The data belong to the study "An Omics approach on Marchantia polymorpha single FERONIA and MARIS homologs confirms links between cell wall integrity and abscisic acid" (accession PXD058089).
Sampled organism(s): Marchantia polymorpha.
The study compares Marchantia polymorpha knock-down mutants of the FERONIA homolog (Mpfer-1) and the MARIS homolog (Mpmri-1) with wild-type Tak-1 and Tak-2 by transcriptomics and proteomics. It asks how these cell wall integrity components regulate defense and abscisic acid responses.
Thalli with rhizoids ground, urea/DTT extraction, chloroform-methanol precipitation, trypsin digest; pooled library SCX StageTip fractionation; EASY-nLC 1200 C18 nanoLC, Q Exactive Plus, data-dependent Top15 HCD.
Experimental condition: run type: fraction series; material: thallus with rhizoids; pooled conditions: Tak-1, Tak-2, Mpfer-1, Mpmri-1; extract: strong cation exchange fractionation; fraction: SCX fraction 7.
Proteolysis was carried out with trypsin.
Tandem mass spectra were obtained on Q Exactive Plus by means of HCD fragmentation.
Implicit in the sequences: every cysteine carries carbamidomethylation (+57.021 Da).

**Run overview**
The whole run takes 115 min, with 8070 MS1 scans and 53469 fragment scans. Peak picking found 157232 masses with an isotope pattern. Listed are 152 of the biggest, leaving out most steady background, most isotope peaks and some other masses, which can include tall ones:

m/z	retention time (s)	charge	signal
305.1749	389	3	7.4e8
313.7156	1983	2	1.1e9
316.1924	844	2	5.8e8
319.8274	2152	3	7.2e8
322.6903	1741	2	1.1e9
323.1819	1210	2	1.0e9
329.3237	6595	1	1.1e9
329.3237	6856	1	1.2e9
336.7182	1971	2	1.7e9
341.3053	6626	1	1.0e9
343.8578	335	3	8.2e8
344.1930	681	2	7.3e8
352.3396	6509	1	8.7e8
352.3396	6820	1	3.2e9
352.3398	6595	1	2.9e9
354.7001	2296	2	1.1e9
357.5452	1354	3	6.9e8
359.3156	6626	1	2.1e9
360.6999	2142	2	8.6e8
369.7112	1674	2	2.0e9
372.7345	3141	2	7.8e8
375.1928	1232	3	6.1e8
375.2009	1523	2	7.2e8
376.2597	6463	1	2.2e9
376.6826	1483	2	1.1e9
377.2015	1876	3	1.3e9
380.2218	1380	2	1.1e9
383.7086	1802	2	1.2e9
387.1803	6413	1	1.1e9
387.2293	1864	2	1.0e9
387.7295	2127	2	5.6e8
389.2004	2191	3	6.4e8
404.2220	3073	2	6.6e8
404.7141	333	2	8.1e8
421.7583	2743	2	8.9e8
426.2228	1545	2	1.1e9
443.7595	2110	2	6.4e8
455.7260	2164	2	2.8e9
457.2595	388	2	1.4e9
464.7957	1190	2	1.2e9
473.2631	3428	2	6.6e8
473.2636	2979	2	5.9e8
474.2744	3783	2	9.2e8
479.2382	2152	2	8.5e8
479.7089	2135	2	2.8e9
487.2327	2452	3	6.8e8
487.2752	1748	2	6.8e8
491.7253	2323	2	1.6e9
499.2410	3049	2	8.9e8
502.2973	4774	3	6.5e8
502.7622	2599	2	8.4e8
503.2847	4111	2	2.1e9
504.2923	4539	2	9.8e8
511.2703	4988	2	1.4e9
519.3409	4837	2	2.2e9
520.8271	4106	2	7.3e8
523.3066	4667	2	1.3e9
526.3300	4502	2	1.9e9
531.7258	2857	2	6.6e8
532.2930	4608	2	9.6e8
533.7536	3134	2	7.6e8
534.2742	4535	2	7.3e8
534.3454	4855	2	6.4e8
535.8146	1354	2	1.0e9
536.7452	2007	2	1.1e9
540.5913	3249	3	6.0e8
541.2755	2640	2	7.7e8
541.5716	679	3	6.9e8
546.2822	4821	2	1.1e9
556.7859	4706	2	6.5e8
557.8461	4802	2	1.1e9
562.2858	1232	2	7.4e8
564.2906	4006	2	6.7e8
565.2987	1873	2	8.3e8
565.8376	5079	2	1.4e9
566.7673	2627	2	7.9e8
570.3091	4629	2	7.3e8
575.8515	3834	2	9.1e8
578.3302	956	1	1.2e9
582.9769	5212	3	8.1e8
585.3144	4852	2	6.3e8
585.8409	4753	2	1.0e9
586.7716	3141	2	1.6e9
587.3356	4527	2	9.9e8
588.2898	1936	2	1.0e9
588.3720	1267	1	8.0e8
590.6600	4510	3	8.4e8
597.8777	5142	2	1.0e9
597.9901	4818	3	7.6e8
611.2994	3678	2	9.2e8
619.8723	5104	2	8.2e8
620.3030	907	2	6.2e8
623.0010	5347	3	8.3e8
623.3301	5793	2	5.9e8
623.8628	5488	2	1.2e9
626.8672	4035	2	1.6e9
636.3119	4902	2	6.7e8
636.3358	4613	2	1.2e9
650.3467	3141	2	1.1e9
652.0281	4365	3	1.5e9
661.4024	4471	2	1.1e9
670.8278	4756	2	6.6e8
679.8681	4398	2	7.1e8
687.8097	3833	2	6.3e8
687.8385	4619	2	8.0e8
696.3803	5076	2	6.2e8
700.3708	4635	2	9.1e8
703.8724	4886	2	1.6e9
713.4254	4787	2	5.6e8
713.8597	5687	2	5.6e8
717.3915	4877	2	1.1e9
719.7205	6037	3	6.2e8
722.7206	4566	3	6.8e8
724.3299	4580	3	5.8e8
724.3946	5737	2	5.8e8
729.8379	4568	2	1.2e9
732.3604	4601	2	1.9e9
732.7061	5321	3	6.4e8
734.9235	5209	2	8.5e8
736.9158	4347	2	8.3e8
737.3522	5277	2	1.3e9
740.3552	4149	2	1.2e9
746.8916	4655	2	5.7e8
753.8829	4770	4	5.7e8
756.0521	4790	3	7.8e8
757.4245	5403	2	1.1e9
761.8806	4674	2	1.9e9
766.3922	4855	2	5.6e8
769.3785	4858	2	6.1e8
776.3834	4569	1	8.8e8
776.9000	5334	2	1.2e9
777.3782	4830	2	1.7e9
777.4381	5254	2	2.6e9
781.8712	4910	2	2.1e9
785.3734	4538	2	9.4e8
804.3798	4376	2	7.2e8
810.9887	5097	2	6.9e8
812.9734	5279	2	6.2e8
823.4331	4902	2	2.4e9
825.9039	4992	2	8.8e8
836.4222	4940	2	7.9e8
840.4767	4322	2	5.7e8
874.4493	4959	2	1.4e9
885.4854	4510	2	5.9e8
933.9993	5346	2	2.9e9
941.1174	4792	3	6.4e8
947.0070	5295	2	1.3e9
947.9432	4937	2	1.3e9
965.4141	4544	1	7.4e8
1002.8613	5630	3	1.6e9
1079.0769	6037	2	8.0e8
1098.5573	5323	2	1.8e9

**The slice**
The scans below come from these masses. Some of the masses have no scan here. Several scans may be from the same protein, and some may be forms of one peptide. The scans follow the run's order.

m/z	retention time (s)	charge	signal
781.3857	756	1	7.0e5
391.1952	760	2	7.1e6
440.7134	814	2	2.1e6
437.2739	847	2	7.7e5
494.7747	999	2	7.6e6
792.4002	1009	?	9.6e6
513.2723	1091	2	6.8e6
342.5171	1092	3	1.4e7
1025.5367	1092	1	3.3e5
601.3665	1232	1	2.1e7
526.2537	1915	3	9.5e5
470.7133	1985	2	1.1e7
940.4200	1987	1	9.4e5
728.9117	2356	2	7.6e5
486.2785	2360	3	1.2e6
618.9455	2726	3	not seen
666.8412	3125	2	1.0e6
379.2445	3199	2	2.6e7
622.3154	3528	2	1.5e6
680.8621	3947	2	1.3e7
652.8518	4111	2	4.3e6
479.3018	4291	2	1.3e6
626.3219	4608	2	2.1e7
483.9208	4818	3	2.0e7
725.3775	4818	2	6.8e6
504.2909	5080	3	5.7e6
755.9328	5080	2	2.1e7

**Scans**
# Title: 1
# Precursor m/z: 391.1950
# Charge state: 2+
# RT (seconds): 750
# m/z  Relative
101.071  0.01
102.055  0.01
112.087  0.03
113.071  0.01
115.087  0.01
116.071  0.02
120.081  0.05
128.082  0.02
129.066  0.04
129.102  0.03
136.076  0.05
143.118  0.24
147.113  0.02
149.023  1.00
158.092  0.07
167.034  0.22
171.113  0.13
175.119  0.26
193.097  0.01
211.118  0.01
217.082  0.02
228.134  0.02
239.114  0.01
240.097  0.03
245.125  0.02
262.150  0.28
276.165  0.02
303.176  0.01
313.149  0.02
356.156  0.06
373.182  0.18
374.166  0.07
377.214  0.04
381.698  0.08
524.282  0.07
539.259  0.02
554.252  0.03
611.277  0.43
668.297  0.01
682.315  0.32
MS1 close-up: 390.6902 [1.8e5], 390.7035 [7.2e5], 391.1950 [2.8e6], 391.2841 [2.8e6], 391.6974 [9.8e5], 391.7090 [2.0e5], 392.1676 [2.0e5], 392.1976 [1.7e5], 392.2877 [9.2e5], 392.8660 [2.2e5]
Ranked matches: {"VAGYSER": 0.90, "VAGYESR": 0.05}
The peaks leave doubt about the order of one residue pair.
Peak identities, assuming the first:
y1 175.12
y4 554.25
y5 611.28
y6 682.32
b2 171.11
b3 228.13
y1-NH3 158.09
y3-NH3 374.17
b4-H2O 373.18
a2 143.12
internal AG-CO 101.07
internal AG 129.07
internal SE 217.08
E immonium 102.06
R-NH3 immonium 112.09
Y immonium 136.08

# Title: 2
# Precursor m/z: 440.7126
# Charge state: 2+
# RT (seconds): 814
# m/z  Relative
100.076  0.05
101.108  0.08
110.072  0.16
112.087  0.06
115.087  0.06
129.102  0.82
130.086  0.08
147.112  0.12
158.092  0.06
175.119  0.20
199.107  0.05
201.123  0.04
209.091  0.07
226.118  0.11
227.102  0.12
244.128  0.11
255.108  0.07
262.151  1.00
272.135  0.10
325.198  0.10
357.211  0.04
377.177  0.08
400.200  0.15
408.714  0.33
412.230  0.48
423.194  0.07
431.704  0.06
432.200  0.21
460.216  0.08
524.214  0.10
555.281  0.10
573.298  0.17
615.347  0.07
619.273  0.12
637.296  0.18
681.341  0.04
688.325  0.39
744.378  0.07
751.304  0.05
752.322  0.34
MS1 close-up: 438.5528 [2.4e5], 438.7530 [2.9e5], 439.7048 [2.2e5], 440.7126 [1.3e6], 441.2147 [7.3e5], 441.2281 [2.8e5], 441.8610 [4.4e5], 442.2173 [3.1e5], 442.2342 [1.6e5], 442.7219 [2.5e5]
Ranked matches: {"KDIM[Oxidation]DSR": 0.99}
Peak identities:
y1 175.12
y2 262.15
y3 377.18
y4 524.21
y5 637.30
y6 752.32
b2 244.13
b3 357.21
b5 619.27
y1-NH3 158.09
y4-CH4SO 460.22
y5-CH4SO 573.30
y6-CH4SO 688.33
b2-H2O 226.12
b2-NH3 227.10
a1 101.11
precursor-CH4SO^2 408.71
precursor-H2O^2 431.70
precursor-NH3^2 432.20
R-NH3 immonium 112.09

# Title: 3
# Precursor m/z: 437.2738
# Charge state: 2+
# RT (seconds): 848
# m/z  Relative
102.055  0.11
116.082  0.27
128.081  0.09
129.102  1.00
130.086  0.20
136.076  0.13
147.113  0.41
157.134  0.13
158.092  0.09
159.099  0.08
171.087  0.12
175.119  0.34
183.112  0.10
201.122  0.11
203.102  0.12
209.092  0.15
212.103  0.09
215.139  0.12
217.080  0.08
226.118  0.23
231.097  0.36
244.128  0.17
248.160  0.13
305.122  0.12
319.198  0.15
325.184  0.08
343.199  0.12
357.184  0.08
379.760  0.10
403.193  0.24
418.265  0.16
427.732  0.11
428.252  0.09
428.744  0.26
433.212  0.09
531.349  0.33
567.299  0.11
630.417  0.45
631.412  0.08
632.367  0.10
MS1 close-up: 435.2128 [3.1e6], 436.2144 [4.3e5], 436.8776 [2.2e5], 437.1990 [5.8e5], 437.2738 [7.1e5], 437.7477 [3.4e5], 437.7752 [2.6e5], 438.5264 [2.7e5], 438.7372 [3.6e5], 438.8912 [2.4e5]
Ranked matches: {"DKVIVATK": 0.99}
Peak identities:
y1 147.11
y2 248.16
y3 319.20
y4 418.27
y5 531.35
y6 630.42
y7^2 379.76
b2 244.13
b3 343.20
y1-H2O 129.10
y1-NH3 130.09
y4-NH3^2 201.12
b2-H2O 226.12
b3-H2O 325.18

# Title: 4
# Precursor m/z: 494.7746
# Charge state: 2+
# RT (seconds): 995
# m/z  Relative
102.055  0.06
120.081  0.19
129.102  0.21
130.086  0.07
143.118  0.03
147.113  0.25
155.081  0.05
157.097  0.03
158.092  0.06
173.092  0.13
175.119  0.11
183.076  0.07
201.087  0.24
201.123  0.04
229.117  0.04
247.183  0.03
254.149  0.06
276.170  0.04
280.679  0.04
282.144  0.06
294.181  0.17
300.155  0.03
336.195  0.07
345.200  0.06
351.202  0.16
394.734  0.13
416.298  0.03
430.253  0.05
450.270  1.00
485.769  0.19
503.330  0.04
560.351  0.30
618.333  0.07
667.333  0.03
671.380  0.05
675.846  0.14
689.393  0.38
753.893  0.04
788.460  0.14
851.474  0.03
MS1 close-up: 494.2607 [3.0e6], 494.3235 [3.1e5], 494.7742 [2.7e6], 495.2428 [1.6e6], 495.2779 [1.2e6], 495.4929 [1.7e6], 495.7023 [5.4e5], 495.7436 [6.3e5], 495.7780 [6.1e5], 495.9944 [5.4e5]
Ranked matches: {"EAVEGSLKR": 0.99}
Peak identities:
y1 175.12
y3 416.30
y4 503.33
y5 560.35
y5^2 280.68
y6 689.39
y6^2 345.20
y7 788.46
y7^2 394.73
y8^2 430.25
b2 201.09
b3 300.16
y1-NH3 158.09
y6-H2O 671.38
y6-H2O^2 336.20
b2-H2O 183.08
b3-H2O 282.14
a1 102.06
a2 173.09
precursor-H2O^2 485.77
internal SL 201.12
internal VE 229.12

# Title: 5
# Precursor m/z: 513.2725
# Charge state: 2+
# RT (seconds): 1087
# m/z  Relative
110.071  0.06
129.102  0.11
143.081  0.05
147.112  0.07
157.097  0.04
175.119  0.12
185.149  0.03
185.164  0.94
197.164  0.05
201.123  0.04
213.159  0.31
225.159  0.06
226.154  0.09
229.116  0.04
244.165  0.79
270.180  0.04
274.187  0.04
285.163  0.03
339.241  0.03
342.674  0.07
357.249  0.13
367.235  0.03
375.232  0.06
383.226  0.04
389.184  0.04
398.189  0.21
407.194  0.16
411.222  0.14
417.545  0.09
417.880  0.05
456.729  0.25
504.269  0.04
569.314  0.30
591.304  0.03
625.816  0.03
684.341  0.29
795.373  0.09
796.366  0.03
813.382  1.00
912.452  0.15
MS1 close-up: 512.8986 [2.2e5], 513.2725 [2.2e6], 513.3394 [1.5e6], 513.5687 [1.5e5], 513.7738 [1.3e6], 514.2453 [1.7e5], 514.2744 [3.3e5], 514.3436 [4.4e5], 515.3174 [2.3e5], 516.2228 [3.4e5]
Ranked matches: {"LVEDGHTVR": 0.99}
Peak identities:
y1 175.12
y2 274.19
y3 375.23
y5 569.31
y5^2 285.16
y6 684.34
y6^2 342.67
y7 813.38
y7^2 407.19
y8 912.45
y8^2 456.73
b2 213.16
y7-H2O 795.37
y7-H2O^2 398.19
a2 185.16
precursor-H2O^2 504.27
internal TV 201.12
internal VE 229.12
H immonium 110.07

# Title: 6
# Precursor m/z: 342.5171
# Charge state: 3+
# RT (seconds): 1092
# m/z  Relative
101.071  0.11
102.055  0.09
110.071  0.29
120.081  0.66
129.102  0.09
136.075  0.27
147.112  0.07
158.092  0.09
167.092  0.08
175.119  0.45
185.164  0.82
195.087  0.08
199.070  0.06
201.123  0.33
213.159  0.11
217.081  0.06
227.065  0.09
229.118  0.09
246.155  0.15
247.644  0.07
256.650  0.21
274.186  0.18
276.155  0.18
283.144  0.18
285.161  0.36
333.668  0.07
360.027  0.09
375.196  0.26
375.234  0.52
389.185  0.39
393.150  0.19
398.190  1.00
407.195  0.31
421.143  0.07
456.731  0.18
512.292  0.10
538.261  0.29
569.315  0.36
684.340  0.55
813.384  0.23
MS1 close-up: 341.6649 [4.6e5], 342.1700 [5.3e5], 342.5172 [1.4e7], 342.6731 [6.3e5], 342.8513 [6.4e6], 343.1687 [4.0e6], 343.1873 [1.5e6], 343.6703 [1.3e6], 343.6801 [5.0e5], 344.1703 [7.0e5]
The same neutral mass as scan 5, in a different charge state and at about the same time. Shared peaks include scan 5's y2, y3, y5, y5^2, y6, y7, y7^2 and y8^2.
Ranked matches: {"LVEDGHTVR": 0.99}
Peak identities:
y1 175.12
y2 274.19
y3 375.23
y4 512.29
y4^2 256.65
y5 569.32
y5^2 285.16
y6 684.34
y7 813.38
y7^2 407.20
y8^2 456.73
b2 213.16
y1-NH3 158.09
y4-H2O^2 247.64
y5-H2O^2 276.16
y6-H2O^2 333.67
y7-H2O^2 398.19
a2 185.16
internal GH-CO 167.09
internal GH 195.09
internal TV 201.12
internal VE 229.12
E immonium 102.06
H immonium 110.07

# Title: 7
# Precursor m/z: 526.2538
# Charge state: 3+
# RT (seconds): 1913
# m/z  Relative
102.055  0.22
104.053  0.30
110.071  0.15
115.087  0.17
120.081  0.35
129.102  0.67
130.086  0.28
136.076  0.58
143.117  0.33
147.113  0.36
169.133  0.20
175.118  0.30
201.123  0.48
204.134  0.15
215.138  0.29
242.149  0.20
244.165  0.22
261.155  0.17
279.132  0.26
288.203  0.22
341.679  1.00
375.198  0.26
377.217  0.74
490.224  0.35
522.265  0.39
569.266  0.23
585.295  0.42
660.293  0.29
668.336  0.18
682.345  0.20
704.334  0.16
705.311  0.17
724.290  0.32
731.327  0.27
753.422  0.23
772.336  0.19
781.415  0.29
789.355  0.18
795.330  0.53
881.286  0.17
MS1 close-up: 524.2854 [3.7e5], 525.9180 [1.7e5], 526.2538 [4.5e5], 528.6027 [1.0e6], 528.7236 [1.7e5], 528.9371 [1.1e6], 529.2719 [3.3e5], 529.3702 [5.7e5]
Ranked matches: not identified

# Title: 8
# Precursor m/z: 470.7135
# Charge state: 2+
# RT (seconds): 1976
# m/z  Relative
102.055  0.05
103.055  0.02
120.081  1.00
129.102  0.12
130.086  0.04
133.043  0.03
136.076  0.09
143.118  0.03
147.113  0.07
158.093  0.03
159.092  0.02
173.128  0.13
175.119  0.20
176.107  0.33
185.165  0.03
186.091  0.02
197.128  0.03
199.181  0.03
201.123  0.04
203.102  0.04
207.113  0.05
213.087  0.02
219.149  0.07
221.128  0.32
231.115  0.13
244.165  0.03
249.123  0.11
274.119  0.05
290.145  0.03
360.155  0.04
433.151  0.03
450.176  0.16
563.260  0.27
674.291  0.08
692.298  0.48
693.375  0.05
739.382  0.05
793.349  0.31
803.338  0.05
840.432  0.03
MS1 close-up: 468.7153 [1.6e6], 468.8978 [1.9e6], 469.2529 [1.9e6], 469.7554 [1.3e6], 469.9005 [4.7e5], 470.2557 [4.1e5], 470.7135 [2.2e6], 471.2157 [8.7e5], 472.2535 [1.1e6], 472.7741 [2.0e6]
Ranked matches: {"FTELCDR": 0.99}
Peak identities:
y1 175.12
y2 290.15
y3 450.18
y4 563.26
y5 692.30
y6 793.35
b2 249.12
y1-NH3 158.09
y3-NH3 433.15
y5-H2O 674.29
b2-H2O 231.12
b3-H2O 360.16
a2 221.13
E immonium 102.06
F immonium 120.08
C(cam) immonium 133.04

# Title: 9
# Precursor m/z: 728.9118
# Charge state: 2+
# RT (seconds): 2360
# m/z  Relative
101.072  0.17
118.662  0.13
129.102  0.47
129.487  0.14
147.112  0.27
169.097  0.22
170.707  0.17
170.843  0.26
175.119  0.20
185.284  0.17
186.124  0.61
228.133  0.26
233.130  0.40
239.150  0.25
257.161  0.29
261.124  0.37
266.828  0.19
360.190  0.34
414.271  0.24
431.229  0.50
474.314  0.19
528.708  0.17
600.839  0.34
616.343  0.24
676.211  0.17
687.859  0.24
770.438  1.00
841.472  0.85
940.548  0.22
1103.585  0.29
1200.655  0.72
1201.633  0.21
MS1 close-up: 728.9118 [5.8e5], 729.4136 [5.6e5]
Ranked matches: {"GKAPYVAPTSAPVAK": 0.99}
Peak identities:
y1 147.11
y4 414.27
y8 770.44
y9 841.47
y10 940.55
y12 1200.66
y12^2 600.84
b2 186.12
b3 257.16
b6 616.34
y1-H2O 129.10
b2-NH3 169.10
b3-H2O 239.15
internal PY-CO 233.13
internal PY 261.12
internal PYV 360.19
internal APYV 431.23

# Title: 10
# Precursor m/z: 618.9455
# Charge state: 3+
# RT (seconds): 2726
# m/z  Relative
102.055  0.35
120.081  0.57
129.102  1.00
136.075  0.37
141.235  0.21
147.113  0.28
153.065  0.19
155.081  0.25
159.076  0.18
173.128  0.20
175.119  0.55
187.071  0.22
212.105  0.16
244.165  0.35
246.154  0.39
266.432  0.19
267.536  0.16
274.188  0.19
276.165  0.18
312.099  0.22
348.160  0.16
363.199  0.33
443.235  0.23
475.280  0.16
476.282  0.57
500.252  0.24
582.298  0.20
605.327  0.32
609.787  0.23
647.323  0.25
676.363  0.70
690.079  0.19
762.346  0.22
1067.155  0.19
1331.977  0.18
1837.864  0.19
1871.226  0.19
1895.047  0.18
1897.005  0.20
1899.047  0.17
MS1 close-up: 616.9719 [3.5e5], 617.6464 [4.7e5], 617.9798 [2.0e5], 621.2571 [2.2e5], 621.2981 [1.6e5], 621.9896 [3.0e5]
Ranked matches: {"RNTAGFDDDGEAEISTR via the M+1 peak": 0.99}
Peak identities:
y1 175.12
y2 276.17
y3 363.20
y4 476.28
y5 605.33
y6 676.36
b4 443.24
b5 500.25
b6 647.32
b7 762.35
E immonium 102.06
F immonium 120.08

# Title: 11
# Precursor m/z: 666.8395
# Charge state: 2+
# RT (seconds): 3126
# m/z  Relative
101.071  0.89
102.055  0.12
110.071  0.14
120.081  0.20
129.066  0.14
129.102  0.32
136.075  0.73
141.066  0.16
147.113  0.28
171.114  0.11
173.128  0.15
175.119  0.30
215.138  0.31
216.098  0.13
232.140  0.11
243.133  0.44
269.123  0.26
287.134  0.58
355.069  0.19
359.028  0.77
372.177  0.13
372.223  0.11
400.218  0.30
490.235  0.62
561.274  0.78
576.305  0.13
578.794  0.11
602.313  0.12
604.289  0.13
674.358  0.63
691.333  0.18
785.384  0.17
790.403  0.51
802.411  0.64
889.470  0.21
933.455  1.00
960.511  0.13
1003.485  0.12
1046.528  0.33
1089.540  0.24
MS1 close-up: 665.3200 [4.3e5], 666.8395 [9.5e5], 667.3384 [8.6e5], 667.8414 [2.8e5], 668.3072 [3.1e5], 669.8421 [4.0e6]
Ranked matches: {"ASQIMQLAGSNGR": 0.99}
Peak identities:
y1 175.12
y2 232.14
y5 490.24
y6 561.27
y7 674.36
y8 802.41
y9 933.46
b3 287.13
b4 400.22
y8-NH3 785.38
y11-H2O^2 578.79
b2-H2O 141.07
b3-H2O 269.12
a4 372.22
internal AG 129.07
internal SQ 216.10
Q immonium 101.07

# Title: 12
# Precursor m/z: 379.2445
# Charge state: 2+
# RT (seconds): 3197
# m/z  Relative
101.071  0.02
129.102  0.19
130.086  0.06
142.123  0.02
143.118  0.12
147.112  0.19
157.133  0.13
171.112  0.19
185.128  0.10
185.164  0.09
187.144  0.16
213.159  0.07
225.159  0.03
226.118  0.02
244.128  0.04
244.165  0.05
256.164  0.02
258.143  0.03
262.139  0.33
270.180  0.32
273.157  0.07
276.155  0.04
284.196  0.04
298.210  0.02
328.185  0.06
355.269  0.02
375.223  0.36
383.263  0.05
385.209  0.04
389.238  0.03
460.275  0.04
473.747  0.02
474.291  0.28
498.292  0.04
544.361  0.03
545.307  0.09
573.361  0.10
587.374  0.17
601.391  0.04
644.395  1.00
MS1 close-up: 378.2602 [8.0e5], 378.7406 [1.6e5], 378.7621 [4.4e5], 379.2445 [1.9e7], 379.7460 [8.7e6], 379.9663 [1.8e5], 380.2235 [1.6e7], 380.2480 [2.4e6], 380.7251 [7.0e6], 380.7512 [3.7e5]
Ranked matches: {"IGIVLDK": 0.99}
Peak identities:
y1 147.11
y2 262.14
y3 375.22
y4 474.29
y5 587.37
y6 644.40
b2 171.11
b3 284.20
b4 383.26
y1-H2O 129.10
y1-NH3 130.09
y2-H2O 244.13
a2 143.12
a4 355.27
internal IV-CO 185.16
internal IV 213.16
internal GIV 270.18
internal VLD 328.19

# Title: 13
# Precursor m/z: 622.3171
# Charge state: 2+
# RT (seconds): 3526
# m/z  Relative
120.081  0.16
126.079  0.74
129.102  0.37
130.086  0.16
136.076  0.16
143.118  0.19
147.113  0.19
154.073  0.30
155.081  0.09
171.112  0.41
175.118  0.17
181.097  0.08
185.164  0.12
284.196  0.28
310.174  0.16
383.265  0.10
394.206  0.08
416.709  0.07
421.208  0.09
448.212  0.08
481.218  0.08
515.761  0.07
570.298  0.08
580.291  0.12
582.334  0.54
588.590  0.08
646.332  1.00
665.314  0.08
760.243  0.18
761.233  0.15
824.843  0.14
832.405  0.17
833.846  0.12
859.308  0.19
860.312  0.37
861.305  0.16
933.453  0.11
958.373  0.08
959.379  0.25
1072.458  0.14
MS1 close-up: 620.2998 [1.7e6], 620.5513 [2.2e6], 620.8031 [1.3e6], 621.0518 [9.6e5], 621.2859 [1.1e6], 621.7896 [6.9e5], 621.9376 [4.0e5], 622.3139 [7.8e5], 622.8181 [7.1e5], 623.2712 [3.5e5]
Ranked matches: {"VGGPTWPVAM[Oxidation]GR": 0.90}
Peak identities:
y1 175.12
y6 646.33
y7 832.41
y7^2 416.71
y8 933.45
y9^2 515.76
y6-CH4SO 582.33
b5-H2O 394.21
b6-H2O 580.29
a2 129.10

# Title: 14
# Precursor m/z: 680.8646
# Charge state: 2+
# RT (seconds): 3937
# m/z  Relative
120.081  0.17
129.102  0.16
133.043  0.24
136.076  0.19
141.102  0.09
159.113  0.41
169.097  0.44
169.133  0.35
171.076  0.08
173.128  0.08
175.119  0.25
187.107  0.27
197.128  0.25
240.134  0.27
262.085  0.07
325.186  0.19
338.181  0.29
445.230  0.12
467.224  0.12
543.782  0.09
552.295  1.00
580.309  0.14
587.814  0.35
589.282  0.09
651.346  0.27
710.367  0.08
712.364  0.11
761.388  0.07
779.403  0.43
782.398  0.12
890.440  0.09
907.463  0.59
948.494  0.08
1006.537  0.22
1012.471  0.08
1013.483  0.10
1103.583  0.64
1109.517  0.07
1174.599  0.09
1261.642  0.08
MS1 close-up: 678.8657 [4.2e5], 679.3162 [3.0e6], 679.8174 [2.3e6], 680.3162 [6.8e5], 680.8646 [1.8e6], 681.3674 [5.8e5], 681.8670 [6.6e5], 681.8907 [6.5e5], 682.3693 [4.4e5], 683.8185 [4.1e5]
Ranked matches: {"VSAPVQQALEYR": 0.99}
Peak identities:
y1 175.12
y2 338.18
y3 467.22
y4 580.31
y5 651.35
y6 779.40
y7 907.46
y8 1006.54
y9 1103.58
y9^2 552.30
y10^2 587.81
y11 1261.64
b2 187.11
y6-H2O 761.39
y7-NH3 890.44
y7-H2O^2 445.23
y9-NH3^2 543.78
b2-H2O 169.10
b3-H2O 240.13
a2 159.11
internal PV-CO 169.13
internal PV 197.13
internal PVQ 325.19
Y immonium 136.08

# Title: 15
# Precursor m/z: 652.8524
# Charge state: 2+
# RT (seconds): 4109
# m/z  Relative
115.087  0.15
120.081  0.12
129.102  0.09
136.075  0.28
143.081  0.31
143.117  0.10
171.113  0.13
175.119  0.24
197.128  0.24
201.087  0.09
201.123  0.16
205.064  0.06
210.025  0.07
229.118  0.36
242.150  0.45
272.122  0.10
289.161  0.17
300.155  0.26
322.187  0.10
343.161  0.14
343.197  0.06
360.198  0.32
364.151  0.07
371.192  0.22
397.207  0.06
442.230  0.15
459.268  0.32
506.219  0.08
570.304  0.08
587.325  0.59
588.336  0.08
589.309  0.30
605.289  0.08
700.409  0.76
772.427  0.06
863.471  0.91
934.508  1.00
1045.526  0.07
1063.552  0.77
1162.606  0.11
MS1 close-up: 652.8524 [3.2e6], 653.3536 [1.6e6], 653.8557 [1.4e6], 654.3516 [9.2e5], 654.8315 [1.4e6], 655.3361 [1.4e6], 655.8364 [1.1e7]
Ranked matches: {"AAVEAYLQVANR": 0.99}
Peak identities:
y1 175.12
y2 289.16
y3 360.20
y4 459.27
y5 587.33
y6 700.41
y7 863.47
y8 934.51
y9 1063.55
b2 143.08
b3 242.15
b4 371.19
b5 442.23
b6 605.29
y5-NH3 570.30
a2 115.09
a4 343.20
internal AV-CO 143.12
internal AV 171.11
internal EA 201.09
internal VE-CO 201.12
internal VE 229.12
internal AVE 300.16
internal EAY 364.15
Y immonium 136.08

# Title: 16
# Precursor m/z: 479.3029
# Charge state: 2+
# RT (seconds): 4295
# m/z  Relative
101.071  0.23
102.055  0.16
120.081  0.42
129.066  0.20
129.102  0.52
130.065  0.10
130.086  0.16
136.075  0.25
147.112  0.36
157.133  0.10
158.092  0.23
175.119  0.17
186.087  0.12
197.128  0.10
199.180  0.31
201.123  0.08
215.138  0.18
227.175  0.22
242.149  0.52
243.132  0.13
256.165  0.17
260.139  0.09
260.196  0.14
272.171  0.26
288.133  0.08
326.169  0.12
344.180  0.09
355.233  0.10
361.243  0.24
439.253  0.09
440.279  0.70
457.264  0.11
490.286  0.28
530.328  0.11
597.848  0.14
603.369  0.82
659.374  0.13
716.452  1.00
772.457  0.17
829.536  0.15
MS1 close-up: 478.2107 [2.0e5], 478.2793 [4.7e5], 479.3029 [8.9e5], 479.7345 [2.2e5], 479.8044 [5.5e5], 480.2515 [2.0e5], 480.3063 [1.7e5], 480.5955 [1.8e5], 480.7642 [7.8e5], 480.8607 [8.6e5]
Ranked matches: {"GAILIETLK": 0.99}
Peak identities:
y1 147.11
y2 260.20
y3 361.24
y4 490.29
y5 603.37
y6 716.45
y7 829.54
b2 129.07
b3 242.15
b4 355.23
y1-H2O 129.10
y1-NH3 130.09
a2 101.07
internal TL-H2O 197.13
internal IL-CO 199.18
internal TL 215.14
internal IL 227.18
internal IE 243.13
internal IET-H2O 326.17
internal IET 344.18
internal LIET 457.26
E immonium 102.06

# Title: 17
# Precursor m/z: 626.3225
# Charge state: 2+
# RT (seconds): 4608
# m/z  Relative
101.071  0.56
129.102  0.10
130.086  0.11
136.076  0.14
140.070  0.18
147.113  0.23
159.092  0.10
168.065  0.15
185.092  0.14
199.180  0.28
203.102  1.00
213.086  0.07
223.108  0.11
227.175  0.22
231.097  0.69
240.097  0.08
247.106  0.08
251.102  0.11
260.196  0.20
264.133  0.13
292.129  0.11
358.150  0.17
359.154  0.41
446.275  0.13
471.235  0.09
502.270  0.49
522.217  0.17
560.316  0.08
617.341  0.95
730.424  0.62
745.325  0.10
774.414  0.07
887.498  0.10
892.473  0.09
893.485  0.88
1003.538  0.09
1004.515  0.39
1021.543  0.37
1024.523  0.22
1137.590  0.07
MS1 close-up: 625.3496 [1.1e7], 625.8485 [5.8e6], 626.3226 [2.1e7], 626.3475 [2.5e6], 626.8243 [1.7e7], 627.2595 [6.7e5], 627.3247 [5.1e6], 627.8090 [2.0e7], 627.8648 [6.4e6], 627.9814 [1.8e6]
Ranked matches: {"TEQYIGNWLK": 0.99}
Peak identities:
y1 147.11
y2 260.20
y3 446.28
y4 560.32
y5 617.34
y6 730.42
y7 893.49
y8 1021.54
b2 231.10
b3 359.15
b4 522.22
y1-H2O 129.10
y1-NH3 130.09
y8-NH3 1004.52
b2-H2O 213.09
a2 203.10
internal QY-CO 264.13
internal QY 292.13
internal GNW 358.15
internal IGNW 471.24
Q immonium 101.07
Y immonium 136.08
W immonium 159.09

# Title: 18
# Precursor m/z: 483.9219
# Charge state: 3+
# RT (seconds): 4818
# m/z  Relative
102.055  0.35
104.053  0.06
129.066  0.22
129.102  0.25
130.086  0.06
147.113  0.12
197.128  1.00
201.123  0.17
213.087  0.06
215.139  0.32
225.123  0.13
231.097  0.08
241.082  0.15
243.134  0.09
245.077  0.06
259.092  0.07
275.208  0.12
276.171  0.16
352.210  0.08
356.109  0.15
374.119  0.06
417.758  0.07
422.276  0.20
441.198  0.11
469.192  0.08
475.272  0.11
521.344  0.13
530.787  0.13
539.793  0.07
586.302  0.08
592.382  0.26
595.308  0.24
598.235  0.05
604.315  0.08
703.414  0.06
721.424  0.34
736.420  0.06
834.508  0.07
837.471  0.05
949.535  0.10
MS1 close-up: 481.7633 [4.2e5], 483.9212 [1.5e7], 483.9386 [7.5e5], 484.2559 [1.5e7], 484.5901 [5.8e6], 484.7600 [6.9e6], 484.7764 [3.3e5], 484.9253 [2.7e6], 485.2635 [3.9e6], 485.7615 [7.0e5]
Ranked matches: {"EIEEDIEAVFKK": 0.99}
Peak identities:
y1 147.11
y2 275.21
y3 422.28
y4 521.34
y5 592.38
y6 721.42
y7 834.51
y7^2 417.76
y8 949.54
y8^2 475.27
y9^2 539.79
y10^2 604.32
b2 243.13
y1-H2O 129.10
y1-NH3 130.09
y6-H2O 703.41
y6-H2O^2 352.21
y9-H2O^2 530.79
y10-H2O^2 595.31
b2-H2O 225.12
b5-H2O 598.24
a1 102.06
a2 215.14
internal EE-CO 231.10
internal EE-H2O 241.08
internal ED 245.08
internal EE 259.09
internal FK 276.17
internal EED-H2O 356.11
internal EED 374.12

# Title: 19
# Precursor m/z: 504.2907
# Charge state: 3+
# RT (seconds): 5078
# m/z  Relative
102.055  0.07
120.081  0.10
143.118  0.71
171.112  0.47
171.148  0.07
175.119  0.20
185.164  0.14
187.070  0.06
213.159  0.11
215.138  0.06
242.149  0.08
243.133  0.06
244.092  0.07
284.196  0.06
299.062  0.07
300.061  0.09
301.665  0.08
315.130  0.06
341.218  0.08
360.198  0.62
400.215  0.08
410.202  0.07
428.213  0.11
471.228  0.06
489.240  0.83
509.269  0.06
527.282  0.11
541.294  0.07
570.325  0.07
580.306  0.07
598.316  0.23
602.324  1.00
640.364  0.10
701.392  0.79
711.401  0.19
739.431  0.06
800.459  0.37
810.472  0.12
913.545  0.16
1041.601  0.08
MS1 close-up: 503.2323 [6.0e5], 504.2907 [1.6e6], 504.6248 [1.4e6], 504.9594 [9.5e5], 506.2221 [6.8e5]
Ranked matches: {"AVLGEGALVVLEGQR": 0.99}
Peak identities:
y1 175.12
y3 360.20
y4 489.24
y5 602.32
y5^2 301.67
y6 701.39
y7 800.46
y8 913.55
y10 1041.60
b2 171.11
b3 284.20
b4 341.22
b6 527.28
b7 598.32
b8 711.40
b9 810.47
y4-H2O 471.23
b6-H2O 509.27
b7-H2O 580.31
a2 143.12
a7 570.33
internal VL-CO 185.16
internal GE 187.07
internal VL 213.16
internal LE-CO 215.14
internal GAL 242.15
internal LE 243.13
internal GEG 244.09
internal EGQ 315.13
internal LEGQ 428.21
E immonium 102.06

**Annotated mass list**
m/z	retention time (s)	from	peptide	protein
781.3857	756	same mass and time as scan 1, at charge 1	VAGYSER	NADP-dependent oxidoreductase domain-containing protein (A0AAF6BPP9)
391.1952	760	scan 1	VAGYSER	NADP-dependent oxidoreductase domain-containing protein (A0AAF6BPP9)
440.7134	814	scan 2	KDIM[Oxidation]DSR	DUF1731 domain-containing protein (A0A176WIY7)
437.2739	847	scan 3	DKVIVATK	NADP-dependent oxidoreductase domain-containing protein (A0AAF6BPP9)
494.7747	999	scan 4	EAVEGSLKR	NADP-dependent oxidoreductase domain-containing protein (A0AAF6BPP9)
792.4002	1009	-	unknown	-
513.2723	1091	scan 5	LVEDGHTVR	DUF1731 domain-containing protein (A0A176WIY7)
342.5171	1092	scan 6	LVEDGHTVR	DUF1731 domain-containing protein (A0A176WIY7)
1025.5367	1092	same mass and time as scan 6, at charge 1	LVEDGHTVR	DUF1731 domain-containing protein (A0A176WIY7)
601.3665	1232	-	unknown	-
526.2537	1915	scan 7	unknown	-
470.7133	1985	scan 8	FTELCDR	DUF1731 domain-containing protein (A0A176WIY7)
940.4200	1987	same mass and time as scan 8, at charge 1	FTELCDR	DUF1731 domain-containing protein (A0A176WIY7)
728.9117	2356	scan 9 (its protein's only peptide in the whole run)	GKAPYVAPTSAPVAK	Tify domain-containing protein (A0A176VQY3) (rests on one peptide)
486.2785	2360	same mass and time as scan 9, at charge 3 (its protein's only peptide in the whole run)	GKAPYVAPTSAPVAK	Tify domain-containing protein (A0A176VQY3) (rests on one peptide)
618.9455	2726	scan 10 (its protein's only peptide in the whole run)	RNTAGFDDDGEAEISTR via the M+1 peak	Tify domain-containing protein (A0A2R6WL11) (rests on one peptide)
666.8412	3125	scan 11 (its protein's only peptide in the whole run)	ASQIMQLAGSNGR	Tify domain-containing protein (A0A2R6WL11) (rests on one peptide)
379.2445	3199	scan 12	IGIVLDK	DUF1731 domain-containing protein (A0A176WIY7)
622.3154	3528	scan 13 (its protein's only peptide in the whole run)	VGGPTWPVAM[Oxidation]GR	Peroxidase (A0AAF6BHI2) (rests on one peptide)
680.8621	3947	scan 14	VSAPVQQALEYR	NADP-dependent oxidoreductase domain-containing protein (A0AAF6BPP9)
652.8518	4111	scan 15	AAVEAYLQVANR	NADP-dependent oxidoreductase domain-containing protein (A0AAF6BPP9)
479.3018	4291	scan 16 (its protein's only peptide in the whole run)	GAILIETLK	Uncharacterized protein (A0A176W1V1) (rests on one peptide)
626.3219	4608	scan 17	TEQYIGNWLK	NADP-dependent oxidoreductase domain-containing protein (A0AAF6BPP9)
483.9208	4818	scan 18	EIEEDIEAVFKK	NADP-dependent oxidoreductase domain-containing protein (A0AAF6BPP9)
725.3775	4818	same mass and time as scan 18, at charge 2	EIEEDIEAVFKK	NADP-dependent oxidoreductase domain-containing protein (A0AAF6BPP9)
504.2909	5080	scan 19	AVLGEGALVVLEGQR	DUF1731 domain-containing protein (A0A176WIY7)
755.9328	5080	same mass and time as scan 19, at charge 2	AVLGEGALVVLEGQR	DUF1731 domain-containing protein (A0A176WIY7)

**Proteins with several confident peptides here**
- Scans 1, 3, 4, 14, 15, 17 and 18: 7 peptides of NADP-dependent oxidoreductase domain-containing protein (Mp_6g07940, A0AAF6BPP9). These scans cover residues 43-54, 115-124, 129-143, 163-171, 330-341 and 389-400 of its 406 residues.
- Scans 2, 5, 6, 8, 12 and 19: 5 peptides of DUF1731 domain-containing protein (AXG93_786s1230, A0A176WIY7). These scans cover residues 122-130, 187-193, 270-276, 338-344 and 364-378 of its 405 residues.
- Scans 10 and 11: 2 peptides of Tify domain-containing protein (MARPO_0079s0053, A0A2R6WL11). These scans cover residues 45-61 and 347-359 of its 497 residues.